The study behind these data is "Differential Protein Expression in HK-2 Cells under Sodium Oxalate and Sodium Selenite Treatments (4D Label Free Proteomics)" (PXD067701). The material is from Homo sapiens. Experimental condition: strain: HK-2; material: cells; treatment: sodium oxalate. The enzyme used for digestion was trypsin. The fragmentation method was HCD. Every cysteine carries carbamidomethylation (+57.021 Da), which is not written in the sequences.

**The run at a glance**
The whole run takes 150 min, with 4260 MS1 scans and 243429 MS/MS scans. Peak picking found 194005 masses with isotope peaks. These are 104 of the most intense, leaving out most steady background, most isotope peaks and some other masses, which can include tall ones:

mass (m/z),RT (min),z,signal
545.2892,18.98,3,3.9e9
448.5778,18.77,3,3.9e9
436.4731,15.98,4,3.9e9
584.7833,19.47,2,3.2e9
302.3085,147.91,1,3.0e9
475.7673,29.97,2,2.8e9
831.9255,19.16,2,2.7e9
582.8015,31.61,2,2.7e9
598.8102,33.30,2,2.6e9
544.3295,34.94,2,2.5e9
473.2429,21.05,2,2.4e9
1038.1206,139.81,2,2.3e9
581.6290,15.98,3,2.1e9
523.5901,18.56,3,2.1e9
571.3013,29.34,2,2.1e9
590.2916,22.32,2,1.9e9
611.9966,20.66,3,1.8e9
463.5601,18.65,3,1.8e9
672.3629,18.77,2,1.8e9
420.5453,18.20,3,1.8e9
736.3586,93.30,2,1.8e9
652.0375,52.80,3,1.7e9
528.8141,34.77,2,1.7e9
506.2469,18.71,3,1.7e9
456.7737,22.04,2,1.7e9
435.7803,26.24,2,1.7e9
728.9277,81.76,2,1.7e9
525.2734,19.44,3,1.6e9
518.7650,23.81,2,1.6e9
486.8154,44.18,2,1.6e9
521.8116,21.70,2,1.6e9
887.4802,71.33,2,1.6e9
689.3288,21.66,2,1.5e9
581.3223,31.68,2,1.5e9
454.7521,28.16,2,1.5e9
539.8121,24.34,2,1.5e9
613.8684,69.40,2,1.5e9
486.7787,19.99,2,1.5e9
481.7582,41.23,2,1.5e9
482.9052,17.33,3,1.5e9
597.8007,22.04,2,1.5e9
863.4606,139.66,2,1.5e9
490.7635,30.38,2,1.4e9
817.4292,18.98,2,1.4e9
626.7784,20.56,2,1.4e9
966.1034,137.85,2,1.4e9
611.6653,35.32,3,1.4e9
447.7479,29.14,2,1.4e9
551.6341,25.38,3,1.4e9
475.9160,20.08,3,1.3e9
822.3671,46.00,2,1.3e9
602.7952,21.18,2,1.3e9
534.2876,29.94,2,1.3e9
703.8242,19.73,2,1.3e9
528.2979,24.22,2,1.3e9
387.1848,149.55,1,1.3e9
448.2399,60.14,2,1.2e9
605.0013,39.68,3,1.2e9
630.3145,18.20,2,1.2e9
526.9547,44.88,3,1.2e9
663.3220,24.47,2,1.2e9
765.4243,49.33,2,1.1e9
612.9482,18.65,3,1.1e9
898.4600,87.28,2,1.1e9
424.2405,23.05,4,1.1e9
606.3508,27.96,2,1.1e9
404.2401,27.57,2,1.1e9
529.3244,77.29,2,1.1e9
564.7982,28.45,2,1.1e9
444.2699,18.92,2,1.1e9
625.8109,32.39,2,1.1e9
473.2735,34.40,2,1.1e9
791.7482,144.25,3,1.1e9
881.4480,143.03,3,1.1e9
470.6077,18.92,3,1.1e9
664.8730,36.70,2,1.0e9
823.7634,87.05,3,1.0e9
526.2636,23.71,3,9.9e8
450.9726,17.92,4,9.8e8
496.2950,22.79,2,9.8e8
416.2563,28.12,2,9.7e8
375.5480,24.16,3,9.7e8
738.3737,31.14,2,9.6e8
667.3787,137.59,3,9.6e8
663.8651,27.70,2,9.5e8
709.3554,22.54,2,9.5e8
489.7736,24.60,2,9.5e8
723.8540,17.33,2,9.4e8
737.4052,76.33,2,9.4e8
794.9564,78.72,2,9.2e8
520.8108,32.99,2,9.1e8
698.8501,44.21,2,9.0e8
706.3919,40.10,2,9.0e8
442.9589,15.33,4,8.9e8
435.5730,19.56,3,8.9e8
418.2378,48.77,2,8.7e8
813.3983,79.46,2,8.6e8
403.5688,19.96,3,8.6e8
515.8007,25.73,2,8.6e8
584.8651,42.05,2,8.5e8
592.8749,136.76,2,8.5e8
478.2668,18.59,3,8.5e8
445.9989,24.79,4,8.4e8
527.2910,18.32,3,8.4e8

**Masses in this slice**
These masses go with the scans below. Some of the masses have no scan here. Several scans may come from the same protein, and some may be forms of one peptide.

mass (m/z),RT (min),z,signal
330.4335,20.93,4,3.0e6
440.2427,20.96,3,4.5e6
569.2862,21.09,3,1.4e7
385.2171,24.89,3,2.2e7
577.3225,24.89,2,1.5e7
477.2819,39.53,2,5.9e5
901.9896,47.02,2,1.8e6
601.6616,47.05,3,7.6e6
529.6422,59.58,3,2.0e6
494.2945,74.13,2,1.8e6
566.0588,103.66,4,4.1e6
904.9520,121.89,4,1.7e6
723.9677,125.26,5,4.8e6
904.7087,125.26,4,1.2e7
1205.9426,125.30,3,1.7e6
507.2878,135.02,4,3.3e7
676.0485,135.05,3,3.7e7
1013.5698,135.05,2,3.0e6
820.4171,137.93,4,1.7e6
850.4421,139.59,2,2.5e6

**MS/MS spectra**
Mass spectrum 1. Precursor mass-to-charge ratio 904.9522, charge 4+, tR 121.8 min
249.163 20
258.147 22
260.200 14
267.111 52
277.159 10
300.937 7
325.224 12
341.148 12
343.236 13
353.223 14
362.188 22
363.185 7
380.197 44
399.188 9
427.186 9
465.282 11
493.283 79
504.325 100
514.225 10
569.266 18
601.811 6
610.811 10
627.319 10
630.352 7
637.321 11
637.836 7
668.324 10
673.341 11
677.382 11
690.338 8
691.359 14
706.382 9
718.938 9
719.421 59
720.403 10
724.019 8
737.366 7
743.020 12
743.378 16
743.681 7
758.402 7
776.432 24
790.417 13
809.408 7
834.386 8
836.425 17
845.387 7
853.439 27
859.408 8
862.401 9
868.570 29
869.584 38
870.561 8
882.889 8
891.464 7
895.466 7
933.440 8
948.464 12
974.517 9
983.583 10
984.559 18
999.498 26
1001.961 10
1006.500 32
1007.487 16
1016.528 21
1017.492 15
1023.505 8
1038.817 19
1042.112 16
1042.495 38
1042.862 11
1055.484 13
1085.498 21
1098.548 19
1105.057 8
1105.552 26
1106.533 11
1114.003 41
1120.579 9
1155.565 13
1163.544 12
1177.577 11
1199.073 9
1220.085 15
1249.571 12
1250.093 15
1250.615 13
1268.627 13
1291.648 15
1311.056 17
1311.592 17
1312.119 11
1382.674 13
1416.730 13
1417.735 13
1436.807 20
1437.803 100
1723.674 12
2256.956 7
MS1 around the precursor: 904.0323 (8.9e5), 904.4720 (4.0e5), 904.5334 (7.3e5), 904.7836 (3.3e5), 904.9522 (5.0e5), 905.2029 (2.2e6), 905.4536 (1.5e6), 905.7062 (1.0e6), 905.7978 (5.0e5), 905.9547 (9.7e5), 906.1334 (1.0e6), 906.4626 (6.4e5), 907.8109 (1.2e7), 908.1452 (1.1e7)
Candidate sequences:
#1 HELLPSVN(deam)DITAVGPAHFYATNDHYFSDPFLK | 98%
Protein: Serum paraoxonase/arylesterase 2 (PON2, Q15165)
Ion assignments: y2 = 260.20; y4 = 504.33; y6 = 706.38; y7 = 853.44; y8 = 1016.53; y10 = 1268.63; y14++ = 859.41; y18++ = 1085.50; y18+++ = 724.02; y19++ = 1114.00; y19+++ = 743.02; y20++ = 1163.54; y21++ = 1199.07; y22++ = 1249.57; b2 = 267.11; b3 = 380.20; b4 = 493.28; b7 = 776.43; b8 = 891.46; b9 = 1006.50; b11++ = 610.81; b12 = 1291.65; b25++ = 1382.67; y7-NH3 = 836.43; y8-NH3 = 999.50; y10-H2O = 1250.62; b3-H2O = 362.19; b11-H2O++ = 601.81; b12-H2O++ = 637.32; b19-NH3++ = 1023.51; internal PSVN(deam) = 399.19

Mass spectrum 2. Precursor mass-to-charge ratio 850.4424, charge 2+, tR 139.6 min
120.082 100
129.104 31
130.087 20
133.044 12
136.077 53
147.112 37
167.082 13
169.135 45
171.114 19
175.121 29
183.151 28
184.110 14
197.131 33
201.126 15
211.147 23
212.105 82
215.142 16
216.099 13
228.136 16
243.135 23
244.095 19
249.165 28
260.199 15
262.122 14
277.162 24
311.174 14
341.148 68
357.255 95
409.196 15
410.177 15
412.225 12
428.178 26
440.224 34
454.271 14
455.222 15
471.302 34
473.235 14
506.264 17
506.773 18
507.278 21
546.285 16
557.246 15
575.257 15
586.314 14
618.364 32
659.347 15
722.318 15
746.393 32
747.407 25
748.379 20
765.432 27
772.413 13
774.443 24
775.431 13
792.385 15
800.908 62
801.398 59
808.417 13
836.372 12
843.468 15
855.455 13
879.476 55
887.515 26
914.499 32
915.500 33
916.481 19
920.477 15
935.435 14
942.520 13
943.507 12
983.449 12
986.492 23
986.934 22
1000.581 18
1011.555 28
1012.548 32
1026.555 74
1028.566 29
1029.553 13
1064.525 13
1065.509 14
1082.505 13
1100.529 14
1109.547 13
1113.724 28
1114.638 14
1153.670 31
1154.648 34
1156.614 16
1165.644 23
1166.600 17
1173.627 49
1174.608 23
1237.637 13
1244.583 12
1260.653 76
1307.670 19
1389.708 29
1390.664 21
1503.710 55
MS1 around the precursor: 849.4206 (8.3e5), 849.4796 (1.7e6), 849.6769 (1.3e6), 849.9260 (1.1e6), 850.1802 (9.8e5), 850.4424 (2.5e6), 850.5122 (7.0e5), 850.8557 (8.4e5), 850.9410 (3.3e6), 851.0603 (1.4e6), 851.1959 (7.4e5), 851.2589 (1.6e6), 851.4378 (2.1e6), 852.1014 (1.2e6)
Candidate sequences:
#1 VPNESFFNFFNPLK | 99%
Protein: Nucleosome assembly protein 1-like 4 (NAP1L4, Q99733)
Ion assignments: y1 = 147.11; y2 = 260.20; y3 = 357.26; y4 = 471.30; y5 = 618.36; y6 = 765.43; y7 = 879.48; y8 = 1026.56; y9 = 1173.63; y10 = 1260.65; y11 = 1389.71; y12 = 1503.71; y13++ = 800.91; b2 = 197.13; b3 = 311.17; b4 = 440.22; b8 = 935.44; b9 = 1082.51; y1-H2O = 129.10; y1-NH3 = 130.09; y4-NH3 = 454.27; y9-NH3 = 1156.61; y13-NH3++ = 792.39; a2 = 169.14; a4 = 412.23; internal PNE = 341.15; internal PNES = 428.18; internal PNESFF = 722.32; immonium F = 120.08

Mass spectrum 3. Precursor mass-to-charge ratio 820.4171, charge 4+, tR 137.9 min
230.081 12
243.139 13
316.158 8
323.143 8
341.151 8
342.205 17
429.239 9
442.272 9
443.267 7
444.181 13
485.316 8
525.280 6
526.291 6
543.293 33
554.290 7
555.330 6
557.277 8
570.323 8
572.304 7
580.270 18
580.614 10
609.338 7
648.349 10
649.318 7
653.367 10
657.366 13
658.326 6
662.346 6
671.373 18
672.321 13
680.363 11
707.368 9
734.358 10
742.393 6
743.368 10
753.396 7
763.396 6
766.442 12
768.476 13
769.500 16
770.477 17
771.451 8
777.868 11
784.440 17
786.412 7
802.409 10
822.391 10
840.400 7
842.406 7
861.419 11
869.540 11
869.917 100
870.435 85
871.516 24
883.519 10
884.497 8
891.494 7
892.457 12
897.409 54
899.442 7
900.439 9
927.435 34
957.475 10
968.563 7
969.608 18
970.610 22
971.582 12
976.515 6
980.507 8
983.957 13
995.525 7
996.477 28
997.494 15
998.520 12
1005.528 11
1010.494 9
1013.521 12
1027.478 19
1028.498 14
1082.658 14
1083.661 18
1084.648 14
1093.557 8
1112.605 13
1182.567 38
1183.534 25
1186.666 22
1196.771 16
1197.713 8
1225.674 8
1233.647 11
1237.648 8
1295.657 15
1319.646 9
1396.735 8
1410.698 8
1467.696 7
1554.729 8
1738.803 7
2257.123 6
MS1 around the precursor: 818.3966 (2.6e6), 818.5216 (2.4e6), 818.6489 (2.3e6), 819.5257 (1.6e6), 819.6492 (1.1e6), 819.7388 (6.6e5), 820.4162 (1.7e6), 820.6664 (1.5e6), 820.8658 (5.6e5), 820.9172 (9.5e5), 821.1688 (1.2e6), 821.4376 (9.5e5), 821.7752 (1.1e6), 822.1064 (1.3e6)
Candidate sequences:
#1 VLELDTLVDNLSIDPSSGDIWVGCHPNGQK | 99%
Protein: Serum paraoxonase/arylesterase 2 (PON2, Q15165)
Ion assignments: y5 = 543.29; y6 = 680.36; y7 = 840.40; y8 = 897.41; y9 = 996.48; y10 = 1182.57; y11 = 1295.66; y12 = 1410.70; y13 = 1467.70; y13++ = 734.36; y14 = 1554.73; y14++ = 777.87; y16 = 1738.80; y16++ = 869.92; y16+++ = 580.27; y17++ = 927.44; y18++ = 983.96; y19++ = 1027.48; b3 = 342.21; b5 = 570.32; b6 = 671.37; b7 = 784.44; b8 = 883.52; b10 = 1112.61; b11 = 1225.67; b6-H2O = 653.37; b7-H2O = 766.44; precursor+++ = 1093.56; internal DTLV = 429.24; internal PSSGD = 444.18

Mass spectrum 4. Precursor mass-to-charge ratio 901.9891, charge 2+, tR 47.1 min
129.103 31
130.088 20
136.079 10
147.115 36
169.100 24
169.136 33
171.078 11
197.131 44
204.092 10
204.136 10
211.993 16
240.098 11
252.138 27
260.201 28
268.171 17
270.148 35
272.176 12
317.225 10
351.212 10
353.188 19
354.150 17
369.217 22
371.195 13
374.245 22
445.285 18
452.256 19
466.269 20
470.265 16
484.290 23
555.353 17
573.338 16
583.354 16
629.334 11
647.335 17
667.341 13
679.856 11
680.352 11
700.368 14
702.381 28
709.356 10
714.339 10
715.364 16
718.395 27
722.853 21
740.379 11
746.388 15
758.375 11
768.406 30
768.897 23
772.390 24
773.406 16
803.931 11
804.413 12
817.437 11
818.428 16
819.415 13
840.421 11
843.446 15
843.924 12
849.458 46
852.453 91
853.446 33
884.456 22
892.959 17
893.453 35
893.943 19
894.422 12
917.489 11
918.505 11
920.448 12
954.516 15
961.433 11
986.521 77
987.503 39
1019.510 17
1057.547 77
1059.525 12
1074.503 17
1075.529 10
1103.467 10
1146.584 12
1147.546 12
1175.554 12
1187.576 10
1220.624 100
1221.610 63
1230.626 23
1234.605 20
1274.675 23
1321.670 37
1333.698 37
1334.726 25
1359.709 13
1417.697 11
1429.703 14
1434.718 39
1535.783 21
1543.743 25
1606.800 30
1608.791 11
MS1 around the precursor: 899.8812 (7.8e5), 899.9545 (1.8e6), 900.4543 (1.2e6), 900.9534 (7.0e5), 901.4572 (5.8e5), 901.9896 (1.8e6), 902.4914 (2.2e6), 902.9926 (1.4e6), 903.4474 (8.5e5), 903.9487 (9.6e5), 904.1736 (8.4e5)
Candidate sequences:
#1 VPATTLYAHFEQANIK | 99%
Protein: Nucleoporin p54 (NUP54, Q7Z3B4)
Ion assignments: y1 = 147.12; y2 = 260.20; y3 = 374.25; y4 = 445.29; y5 = 573.34; y6 = 702.38; y7 = 849.46; y8 = 986.52; y9 = 1057.55; y10 = 1220.62; y11 = 1333.70; y11++ = 667.34; y12 = 1434.72; y13 = 1535.78; y13++ = 768.41; y14 = 1606.80; y14++ = 803.93; y15++ = 852.45; b2 = 197.13; b3 = 268.17; b4 = 369.22; b5 = 470.27; b6 = 583.35; b8 = 817.44; b9 = 954.52; b11 = 1230.63; b12++ = 679.86; b13 = 1429.70; b13++ = 715.36; b14 = 1543.74; b14++ = 772.39; y1-H2O = 129.10; y1-NH3 = 130.09; y12-NH3 = 1417.70; y12-NH3++ = 709.36; y15-H2O++ = 843.45; y15-NH3++ = 843.92; b4-H2O = 351.21; b5-H2O = 452.26; a2 = 169.14; a6 = 555.35; precursor-H2O++ = 892.96; precursor-NH3++ = 893.45; internal PA = 169.10; internal PAT-H2O = 252.14; internal PAT = 270.15; internal PATT = 371.20; immonium Y = 136.08; b12++ isotope = 680.35

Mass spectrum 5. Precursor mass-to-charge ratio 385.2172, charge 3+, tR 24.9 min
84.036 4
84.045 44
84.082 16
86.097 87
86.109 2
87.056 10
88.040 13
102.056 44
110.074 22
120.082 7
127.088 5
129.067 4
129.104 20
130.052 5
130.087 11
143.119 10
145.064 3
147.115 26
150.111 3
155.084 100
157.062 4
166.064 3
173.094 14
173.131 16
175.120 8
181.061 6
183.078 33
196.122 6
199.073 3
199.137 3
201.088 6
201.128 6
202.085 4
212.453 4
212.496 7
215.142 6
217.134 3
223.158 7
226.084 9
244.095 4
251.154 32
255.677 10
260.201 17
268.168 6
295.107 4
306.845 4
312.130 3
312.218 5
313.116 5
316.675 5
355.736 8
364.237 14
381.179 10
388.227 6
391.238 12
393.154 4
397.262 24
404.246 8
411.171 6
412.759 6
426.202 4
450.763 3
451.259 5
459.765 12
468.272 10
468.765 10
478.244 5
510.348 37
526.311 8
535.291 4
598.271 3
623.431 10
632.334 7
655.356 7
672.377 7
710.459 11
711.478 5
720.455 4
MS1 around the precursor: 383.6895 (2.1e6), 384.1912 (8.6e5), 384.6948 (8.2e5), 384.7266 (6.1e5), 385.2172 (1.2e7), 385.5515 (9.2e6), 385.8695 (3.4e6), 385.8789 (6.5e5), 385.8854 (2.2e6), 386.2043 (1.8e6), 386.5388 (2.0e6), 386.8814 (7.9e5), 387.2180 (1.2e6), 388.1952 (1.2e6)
Candidate sequences:
#1 EAENSLLHLK | 99%
Protein: Serum paraoxonase/arylesterase 2 (PON2, Q15165)
Ion assignments: y1 = 147.12; y2 = 260.20; y3 = 397.26; y3++ = 199.14; y4 = 510.35; y4++ = 255.68; y5 = 623.43; y5++ = 312.22; y6 = 710.46; y6++ = 355.74; y7++ = 412.76; b2 = 201.09; y1-H2O = 129.10; y1-NH3 = 130.09; y7-NH3++ = 404.25; y8-H2O++ = 468.27; y8-NH3++ = 468.77; b2-H2O = 183.08; a1 = 102.06; a2 = 173.09; internal SL-CO = 173.13; internal SL = 201.13; internal NS = 202.09; internal LH-CO = 223.16; internal EN-H2O = 226.08; internal EN = 244.10; internal LH = 251.15; internal LLH = 364.24; immonium E-H2O = 84.05; immonium K-NH3 = 84.08; immonium L/I = 86.10; immonium N = 87.06; immonium H = 110.07

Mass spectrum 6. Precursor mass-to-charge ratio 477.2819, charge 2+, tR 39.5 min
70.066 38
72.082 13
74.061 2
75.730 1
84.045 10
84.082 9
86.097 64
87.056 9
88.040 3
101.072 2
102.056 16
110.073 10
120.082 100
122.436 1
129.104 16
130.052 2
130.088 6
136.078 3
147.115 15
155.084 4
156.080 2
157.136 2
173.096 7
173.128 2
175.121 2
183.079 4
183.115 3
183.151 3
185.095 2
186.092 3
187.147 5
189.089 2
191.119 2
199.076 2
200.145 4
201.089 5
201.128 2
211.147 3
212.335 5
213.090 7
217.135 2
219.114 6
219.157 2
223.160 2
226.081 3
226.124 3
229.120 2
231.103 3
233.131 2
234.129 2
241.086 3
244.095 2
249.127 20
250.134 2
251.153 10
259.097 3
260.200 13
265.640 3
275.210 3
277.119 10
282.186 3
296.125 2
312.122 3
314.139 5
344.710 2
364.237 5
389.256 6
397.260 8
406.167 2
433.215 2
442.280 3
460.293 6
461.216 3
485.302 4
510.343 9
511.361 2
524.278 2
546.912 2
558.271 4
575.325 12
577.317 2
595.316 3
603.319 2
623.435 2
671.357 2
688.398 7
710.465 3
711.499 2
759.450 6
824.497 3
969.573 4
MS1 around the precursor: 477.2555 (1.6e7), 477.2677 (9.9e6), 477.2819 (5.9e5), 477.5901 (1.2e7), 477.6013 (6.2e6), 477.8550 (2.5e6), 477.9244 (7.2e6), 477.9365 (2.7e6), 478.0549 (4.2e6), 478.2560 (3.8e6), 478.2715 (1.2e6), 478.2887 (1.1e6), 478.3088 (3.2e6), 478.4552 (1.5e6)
Against scan 5, the neutral mass is about 200.08 Da lighter. Recurring here: scan 5's y1, y2, y3, y4, y5 and y6.
Candidate sequences:
#1 ENSLLHLK | 95%
Protein: Serum paraoxonase/arylesterase 2 (PON2, Q15165)
Ion assignments: y1 = 147.12; y2 = 260.20; y3 = 397.26; y4 = 510.34; y5 = 623.44; y6 = 710.47; y7 = 824.50; b2 = 244.10; y1-H2O = 129.10; y1-NH3 = 130.09; b2-H2O = 226.08; a1 = 102.06; internal LLH = 364.24; immonium E-H2O = 84.05; immonium K-NH3 = 84.08; immonium L/I = 86.10; immonium N = 87.06; immonium H = 110.07

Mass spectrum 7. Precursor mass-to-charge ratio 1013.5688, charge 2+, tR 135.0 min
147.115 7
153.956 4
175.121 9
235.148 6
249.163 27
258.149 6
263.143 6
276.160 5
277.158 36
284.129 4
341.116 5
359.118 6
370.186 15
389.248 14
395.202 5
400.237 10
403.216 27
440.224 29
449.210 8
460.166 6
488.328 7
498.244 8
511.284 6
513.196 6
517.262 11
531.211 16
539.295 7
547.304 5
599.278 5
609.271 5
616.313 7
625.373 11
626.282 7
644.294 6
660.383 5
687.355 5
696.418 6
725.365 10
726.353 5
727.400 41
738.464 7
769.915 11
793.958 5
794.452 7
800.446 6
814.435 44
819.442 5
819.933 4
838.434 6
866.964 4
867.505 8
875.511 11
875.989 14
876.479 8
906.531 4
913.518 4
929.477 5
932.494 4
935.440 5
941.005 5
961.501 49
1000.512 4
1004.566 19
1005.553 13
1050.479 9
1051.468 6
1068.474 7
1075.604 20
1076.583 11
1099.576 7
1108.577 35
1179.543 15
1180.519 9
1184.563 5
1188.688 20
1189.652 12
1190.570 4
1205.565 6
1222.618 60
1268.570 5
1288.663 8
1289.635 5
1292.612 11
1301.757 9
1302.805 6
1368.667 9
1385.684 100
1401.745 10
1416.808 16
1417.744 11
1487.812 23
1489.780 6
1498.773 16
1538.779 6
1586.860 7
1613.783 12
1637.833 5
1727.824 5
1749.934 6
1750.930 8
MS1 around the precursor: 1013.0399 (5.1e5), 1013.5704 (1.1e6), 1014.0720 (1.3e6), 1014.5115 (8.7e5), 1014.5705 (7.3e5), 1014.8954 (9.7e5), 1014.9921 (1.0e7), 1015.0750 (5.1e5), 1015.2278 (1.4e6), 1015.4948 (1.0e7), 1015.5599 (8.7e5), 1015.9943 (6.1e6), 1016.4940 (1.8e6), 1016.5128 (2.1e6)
Candidate sequences:
#1 YIYVADILAHEIHVLEK | 99%
Protein: Serum paraoxonase/arylesterase 2 (PON2, Q15165)
Ion assignments: y1 = 147.12; y2 = 276.16; y3 = 389.25; y5 = 625.37; y6 = 738.46; y7 = 867.51; y8 = 1004.57; y9 = 1075.60; y10 = 1188.69; y11 = 1301.76; y12 = 1416.81; y13 = 1487.81; y14 = 1586.86; y14++ = 793.96; y15 = 1749.93; b2 = 277.16; b3 = 440.22; b4 = 539.30; b6 = 725.37; b7 = 838.43; b11 = 1288.66; b12 = 1401.75; b13 = 1538.78; b13++ = 769.92; b14++ = 819.44; b15 = 1750.93; b15++ = 875.99; y2-H2O = 258.15; b15-H2O++ = 866.96; a2 = 249.16; internal YVAD = 449.21

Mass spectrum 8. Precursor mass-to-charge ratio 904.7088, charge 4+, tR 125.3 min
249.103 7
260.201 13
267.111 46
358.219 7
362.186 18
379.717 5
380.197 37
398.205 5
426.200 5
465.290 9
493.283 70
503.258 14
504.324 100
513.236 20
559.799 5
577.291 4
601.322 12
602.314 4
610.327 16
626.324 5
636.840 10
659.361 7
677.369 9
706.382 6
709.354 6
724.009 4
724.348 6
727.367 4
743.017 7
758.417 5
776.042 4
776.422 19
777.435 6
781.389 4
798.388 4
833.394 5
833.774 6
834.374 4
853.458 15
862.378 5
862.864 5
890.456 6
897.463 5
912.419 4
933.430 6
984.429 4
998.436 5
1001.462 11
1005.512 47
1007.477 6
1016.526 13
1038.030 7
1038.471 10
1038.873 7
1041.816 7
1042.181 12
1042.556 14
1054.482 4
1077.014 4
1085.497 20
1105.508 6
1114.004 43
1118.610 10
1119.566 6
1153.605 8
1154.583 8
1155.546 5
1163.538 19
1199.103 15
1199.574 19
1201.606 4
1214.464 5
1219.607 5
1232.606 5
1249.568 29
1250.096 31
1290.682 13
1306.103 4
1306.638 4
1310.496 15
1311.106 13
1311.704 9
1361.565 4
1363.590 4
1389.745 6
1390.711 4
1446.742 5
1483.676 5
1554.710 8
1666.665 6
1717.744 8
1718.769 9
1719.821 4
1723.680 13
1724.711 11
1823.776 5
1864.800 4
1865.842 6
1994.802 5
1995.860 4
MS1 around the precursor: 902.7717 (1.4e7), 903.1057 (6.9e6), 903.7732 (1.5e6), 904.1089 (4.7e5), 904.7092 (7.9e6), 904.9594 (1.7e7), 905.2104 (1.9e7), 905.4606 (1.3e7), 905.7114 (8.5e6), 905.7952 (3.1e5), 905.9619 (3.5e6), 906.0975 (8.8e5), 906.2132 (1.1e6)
Relative to scan 1, this peptide measures about 0.97 Da lighter. The peaks in common include that scan's y7, y8, y18++, y18+++, y19++, y19+++, y20++ and y22++. Shifted by that mass, divided by the ion's charge: that scan's b9 to 1005.51, b11++ to 610.33, b12 to 1290.68.
Candidate sequences:
#1 HELLPSVNDITAVGPAHFYATNDHYFSDPFLK | 99%
Protein: Serum paraoxonase/arylesterase 2 (PON2, Q15165)
Ion assignments: y2 = 260.20; y4 = 504.32; y6 = 706.38; y7 = 853.46; y8 = 1016.53; y9++ = 577.29; y12 = 1483.68; y13 = 1554.71; y16++ = 1001.46; y18++ = 1085.50; y18+++ = 724.01; y19++ = 1114.00; y19+++ = 743.02; y20++ = 1163.54; y20+++ = 776.04; y22++ = 1249.57; y22+++ = 833.39; y28+++ = 1041.82; b2 = 267.11; b3 = 380.20; b4 = 493.28; b6 = 677.37; b7 = 776.42; b8 = 890.46; b9 = 1005.51; b9++ = 503.26; b10 = 1118.61; b10++ = 559.80; b11++ = 610.33; b12 = 1290.68; b13 = 1389.75; b14 = 1446.74; y5-NH3 = 602.31; y18-NH3++ = 1077.01; y19-NH3++ = 1105.51; b2-H2O = 249.10; b3-H2O = 362.19; b6-H2O = 659.36; b7-H2O = 758.42; b7-H2O++ = 379.72; b11-H2O = 1201.61; b11-H2O++ = 601.32; b12-H2O++ = 636.84; internal PSVN = 398.21; internal PSVND = 513.24; y18+++ isotope = 724.35

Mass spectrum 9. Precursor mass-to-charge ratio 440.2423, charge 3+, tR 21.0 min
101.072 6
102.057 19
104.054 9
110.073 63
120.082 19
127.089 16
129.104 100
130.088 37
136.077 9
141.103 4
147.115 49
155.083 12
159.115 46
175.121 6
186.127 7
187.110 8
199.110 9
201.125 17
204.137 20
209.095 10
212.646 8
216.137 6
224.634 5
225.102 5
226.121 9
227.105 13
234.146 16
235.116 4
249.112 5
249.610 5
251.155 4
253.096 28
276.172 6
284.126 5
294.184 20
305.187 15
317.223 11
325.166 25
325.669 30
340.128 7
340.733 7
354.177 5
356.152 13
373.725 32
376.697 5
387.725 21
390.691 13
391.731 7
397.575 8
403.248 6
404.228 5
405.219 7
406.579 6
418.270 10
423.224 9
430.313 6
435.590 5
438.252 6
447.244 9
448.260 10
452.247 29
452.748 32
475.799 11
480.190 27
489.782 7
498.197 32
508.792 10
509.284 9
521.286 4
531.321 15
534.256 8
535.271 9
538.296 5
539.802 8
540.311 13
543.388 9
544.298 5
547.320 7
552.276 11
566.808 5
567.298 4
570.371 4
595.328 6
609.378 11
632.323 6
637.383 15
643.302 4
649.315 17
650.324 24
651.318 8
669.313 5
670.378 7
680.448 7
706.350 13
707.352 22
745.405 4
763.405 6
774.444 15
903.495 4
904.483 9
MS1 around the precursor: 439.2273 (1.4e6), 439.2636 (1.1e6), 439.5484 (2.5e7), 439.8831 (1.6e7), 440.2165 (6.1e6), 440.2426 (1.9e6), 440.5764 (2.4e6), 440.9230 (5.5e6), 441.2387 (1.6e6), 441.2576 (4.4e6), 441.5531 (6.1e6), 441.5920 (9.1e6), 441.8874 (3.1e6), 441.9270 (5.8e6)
Candidate sequences:
#1 SVDLPHCHLIK | 98%
Protein: Serum paraoxonase/arylesterase 2 (PON2, Q15165)
Ion assignments: y1 = 147.12; y5 = 670.38; y6++ = 404.23; y7 = 904.48; y7++ = 452.75; y8++ = 509.28; y9++ = 566.81; b2 = 187.11; b6++ = 325.17; y1-H2O = 129.10; y1-NH3 = 130.09; b3-H2O = 284.13; a2 = 159.12; immonium H = 110.07

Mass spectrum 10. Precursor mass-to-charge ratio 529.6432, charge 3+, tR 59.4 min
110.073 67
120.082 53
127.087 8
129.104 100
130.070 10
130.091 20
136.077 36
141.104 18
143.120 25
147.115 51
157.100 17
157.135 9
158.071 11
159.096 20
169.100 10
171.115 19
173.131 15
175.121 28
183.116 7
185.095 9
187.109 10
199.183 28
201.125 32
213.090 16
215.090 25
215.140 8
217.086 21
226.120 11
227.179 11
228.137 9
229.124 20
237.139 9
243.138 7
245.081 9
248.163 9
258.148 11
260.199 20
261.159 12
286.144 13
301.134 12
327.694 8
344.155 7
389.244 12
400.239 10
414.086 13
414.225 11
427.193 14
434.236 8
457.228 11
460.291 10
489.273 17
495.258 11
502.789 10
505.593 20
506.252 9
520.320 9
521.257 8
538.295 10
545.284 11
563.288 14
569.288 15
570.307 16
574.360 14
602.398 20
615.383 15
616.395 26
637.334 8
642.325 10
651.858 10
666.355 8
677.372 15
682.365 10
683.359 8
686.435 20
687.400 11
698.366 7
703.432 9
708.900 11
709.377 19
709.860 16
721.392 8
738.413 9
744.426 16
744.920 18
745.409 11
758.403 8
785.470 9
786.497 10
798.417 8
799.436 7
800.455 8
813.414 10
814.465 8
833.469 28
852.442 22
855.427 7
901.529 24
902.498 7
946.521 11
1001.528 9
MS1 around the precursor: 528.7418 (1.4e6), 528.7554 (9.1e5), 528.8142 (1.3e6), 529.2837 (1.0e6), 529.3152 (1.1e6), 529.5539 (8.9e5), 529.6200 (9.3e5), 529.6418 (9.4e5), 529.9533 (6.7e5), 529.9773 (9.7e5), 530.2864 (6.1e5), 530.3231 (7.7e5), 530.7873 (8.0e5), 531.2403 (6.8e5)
Relative to scan 7, this peptide measures about 439.22 Da lighter. Shared peaks include that scan's y1 and y3. Shifted by that mass: scan 7's b6 to 286.14 (b3 here).
Candidate sequences:
#1 VADILAHEIHVLEK | 85%
Protein: Serum paraoxonase/arylesterase 2 (PON2, Q15165)
Ion assignments: y1 = 147.12; y3 = 389.24; y8++ = 502.79; y12++ = 708.90; y13++ = 744.43; b2 = 171.12; b3 = 286.14; y1-H2O = 129.10; y1-NH3 = 130.09; y2-NH3++ = 130.07; a2 = 143.12; a3 = 258.15; immonium H = 110.07

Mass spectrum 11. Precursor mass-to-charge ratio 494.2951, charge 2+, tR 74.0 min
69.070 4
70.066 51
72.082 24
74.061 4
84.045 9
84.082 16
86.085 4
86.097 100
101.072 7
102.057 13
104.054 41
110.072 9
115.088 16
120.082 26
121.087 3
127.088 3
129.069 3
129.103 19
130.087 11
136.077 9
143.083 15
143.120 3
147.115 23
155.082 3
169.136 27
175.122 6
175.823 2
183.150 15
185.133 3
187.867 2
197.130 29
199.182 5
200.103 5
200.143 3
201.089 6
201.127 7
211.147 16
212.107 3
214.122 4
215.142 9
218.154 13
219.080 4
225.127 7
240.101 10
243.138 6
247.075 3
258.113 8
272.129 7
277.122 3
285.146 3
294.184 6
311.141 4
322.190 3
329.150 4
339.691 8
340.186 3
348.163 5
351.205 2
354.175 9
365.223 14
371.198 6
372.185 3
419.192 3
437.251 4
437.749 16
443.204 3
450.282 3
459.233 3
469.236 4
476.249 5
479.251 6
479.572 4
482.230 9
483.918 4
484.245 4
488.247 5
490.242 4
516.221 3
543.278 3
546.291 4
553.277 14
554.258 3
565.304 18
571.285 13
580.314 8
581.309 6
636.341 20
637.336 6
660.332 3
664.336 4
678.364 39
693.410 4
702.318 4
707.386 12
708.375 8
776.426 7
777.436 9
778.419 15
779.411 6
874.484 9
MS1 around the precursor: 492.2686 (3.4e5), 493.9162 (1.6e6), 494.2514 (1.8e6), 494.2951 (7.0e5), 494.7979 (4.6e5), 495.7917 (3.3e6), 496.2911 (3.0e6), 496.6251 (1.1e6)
Candidate sequences:
#1 IPVPMVGFK | 99%
Protein: Nucleoporin p54 (NUP54, Q7Z3B4)
Ion assignments: y1 = 147.12; y2 = 294.18; y3 = 351.21; y4 = 450.28; y5 = 581.31; y6 = 678.36; y6++ = 339.69; y7 = 777.44; y8 = 874.48; y8++ = 437.75; b2 = 211.15; y1-H2O = 129.10; y1-NH3 = 130.09; a2 = 183.15; internal PV-CO = 169.14; internal PV = 197.13; immonium P = 70.07; immonium V = 72.08; immonium K-NH3 = 84.08; immonium L/I = 86.10; immonium M = 104.05; immonium F = 120.08; immonium F isotope = 121.09

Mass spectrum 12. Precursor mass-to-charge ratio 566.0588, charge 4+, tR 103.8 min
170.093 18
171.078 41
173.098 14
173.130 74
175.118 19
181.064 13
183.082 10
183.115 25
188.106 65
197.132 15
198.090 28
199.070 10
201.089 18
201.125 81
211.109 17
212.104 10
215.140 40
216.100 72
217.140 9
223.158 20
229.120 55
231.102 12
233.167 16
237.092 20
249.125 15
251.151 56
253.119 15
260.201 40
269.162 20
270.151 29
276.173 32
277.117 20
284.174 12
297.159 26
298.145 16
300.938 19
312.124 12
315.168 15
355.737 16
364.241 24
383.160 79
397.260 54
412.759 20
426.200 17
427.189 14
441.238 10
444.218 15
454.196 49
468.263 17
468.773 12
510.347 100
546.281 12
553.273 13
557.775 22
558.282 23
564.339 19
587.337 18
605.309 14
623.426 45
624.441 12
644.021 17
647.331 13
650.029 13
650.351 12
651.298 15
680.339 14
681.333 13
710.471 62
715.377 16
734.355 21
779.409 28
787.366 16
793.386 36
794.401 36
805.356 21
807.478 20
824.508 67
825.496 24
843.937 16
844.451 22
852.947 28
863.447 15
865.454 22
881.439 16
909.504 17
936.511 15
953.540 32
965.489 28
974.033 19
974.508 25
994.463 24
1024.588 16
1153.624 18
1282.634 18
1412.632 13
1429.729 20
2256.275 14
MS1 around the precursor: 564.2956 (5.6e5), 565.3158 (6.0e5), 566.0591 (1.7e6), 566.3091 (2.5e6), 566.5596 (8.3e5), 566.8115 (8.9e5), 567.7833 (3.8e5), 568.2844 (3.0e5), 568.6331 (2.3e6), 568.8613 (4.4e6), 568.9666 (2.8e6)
Against scan 5, the neutral mass is about 1107.58 Da heavier. Recurring here: scan 5's y2, y3, y4, y5, y6, y6++ and y7++.
Candidate sequences:
#1 NTVEIFKFEEAENSLLHLK | 99%
Protein: Serum paraoxonase/arylesterase 2 (PON2, Q15165)
Ion assignments: y2 = 260.20; y3 = 397.26; y4 = 510.35; y5 = 623.43; y6 = 710.47; y6++ = 355.74; y7 = 824.51; y7++ = 412.76; y8 = 953.54; y9 = 1024.59; y10 = 1153.62; y12 = 1429.73; y12++ = 715.38; y13++ = 779.41; y14++ = 852.95; y15++ = 909.50; y16++ = 974.03; b2 = 216.10; b3 = 315.17; b4 = 444.22; y7-NH3 = 807.48; y8-NH3 = 936.51; y8-H2O++ = 468.26; y8-NH3++ = 468.77; y14-H2O++ = 843.94; y14-NH3++ = 844.45; y16-NH3++ = 965.49; b2-H2O = 198.09; b2-NH3 = 199.07; b3-H2O = 297.16; b3-NH3 = 298.15; b4-H2O = 426.20; b4-NH3 = 427.19; b9-NH3++ = 546.28; a2 = 188.11; internal LLH = 364.24

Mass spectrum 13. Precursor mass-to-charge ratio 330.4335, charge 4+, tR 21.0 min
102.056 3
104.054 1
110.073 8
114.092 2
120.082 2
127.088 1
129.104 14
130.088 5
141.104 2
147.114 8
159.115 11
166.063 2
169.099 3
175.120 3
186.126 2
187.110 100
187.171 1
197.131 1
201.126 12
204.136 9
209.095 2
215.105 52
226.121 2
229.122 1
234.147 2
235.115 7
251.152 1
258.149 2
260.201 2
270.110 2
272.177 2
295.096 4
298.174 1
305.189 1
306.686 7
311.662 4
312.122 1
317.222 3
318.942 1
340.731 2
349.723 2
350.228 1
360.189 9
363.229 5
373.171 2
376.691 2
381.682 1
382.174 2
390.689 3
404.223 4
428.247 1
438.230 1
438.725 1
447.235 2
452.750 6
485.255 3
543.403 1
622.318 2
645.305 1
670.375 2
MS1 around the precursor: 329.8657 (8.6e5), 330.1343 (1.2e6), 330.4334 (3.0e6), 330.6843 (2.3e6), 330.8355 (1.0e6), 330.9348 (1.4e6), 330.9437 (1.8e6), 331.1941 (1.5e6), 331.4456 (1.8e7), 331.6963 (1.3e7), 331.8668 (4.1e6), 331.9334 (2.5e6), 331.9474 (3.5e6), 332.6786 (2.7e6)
Same neutral mass as scan 9, in a different charge state and at about the same time. The peaks in common include that scan's b2, y1, y5, y6++ and y7++.
Candidate sequences:
#1 SVDLPHCHLIK | 99%
Protein: Serum paraoxonase/arylesterase 2 (PON2, Q15165)
Ion assignments: y1 = 147.11; y2 = 260.20; y5 = 670.38; y6++ = 404.22; y7++ = 452.75; b2 = 187.11; y1-H2O = 129.10; y1-NH3 = 130.09; b2-H2O = 169.10; a2 = 159.12; internal DL-CO = 201.13; internal VD = 215.11; internal DL = 229.12; internal HL = 251.15; immonium H = 110.07

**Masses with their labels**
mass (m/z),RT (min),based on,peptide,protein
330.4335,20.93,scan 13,SVDLPHCHLIK,PON2
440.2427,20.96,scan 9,SVDLPHCHLIK,PON2
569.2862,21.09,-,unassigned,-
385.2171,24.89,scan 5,EAENSLLHLK,PON2
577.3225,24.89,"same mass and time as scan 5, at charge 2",EAENSLLHLK,PON2
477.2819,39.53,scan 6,ENSLLHLK,PON2
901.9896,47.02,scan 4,VPATTLYAHFEQANIK,NUP54
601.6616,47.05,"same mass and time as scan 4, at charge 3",VPATTLYAHFEQANIK,NUP54
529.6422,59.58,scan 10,VADILAHEIHVLEK,PON2
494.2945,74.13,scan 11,IPVPMVGFK,NUP54
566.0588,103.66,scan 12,NTVEIFKFEEAENSLLHLK,PON2
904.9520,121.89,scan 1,HELLPSVN(deam)DITAVGPAHFYATNDHYFSDPFLK,PON2
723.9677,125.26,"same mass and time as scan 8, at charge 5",HELLPSVNDITAVGPAHFYATNDHYFSDPFLK,PON2
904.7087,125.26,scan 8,HELLPSVNDITAVGPAHFYATNDHYFSDPFLK,PON2
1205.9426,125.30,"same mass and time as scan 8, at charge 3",HELLPSVNDITAVGPAHFYATNDHYFSDPFLK,PON2
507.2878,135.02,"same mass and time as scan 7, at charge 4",YIYVADILAHEIHVLEK,PON2
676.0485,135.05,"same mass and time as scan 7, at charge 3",YIYVADILAHEIHVLEK,PON2
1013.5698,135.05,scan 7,YIYVADILAHEIHVLEK,PON2
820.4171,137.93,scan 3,VLELDTLVDNLSIDPSSGDIWVGCHPNGQK,PON2
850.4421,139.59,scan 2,VPNESFFNFFNPLK,NAP1L4

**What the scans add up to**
- Scans 1, 3, 5, 6, 7, 8, 9, 10, 12 and 13: 8 peptides of Serum paraoxonase/arylesterase 2 (PON2, Q15165). These scans cover residues 36-46, 138-156, 160-191, 233-249 and 260-289 of its 354 residues.
- Scans 4 and 11: 2 peptides of Nucleoporin p54 (NUP54, Q7Z3B4). These scans cover residues 256-271 and 323-331 of its 507 residues.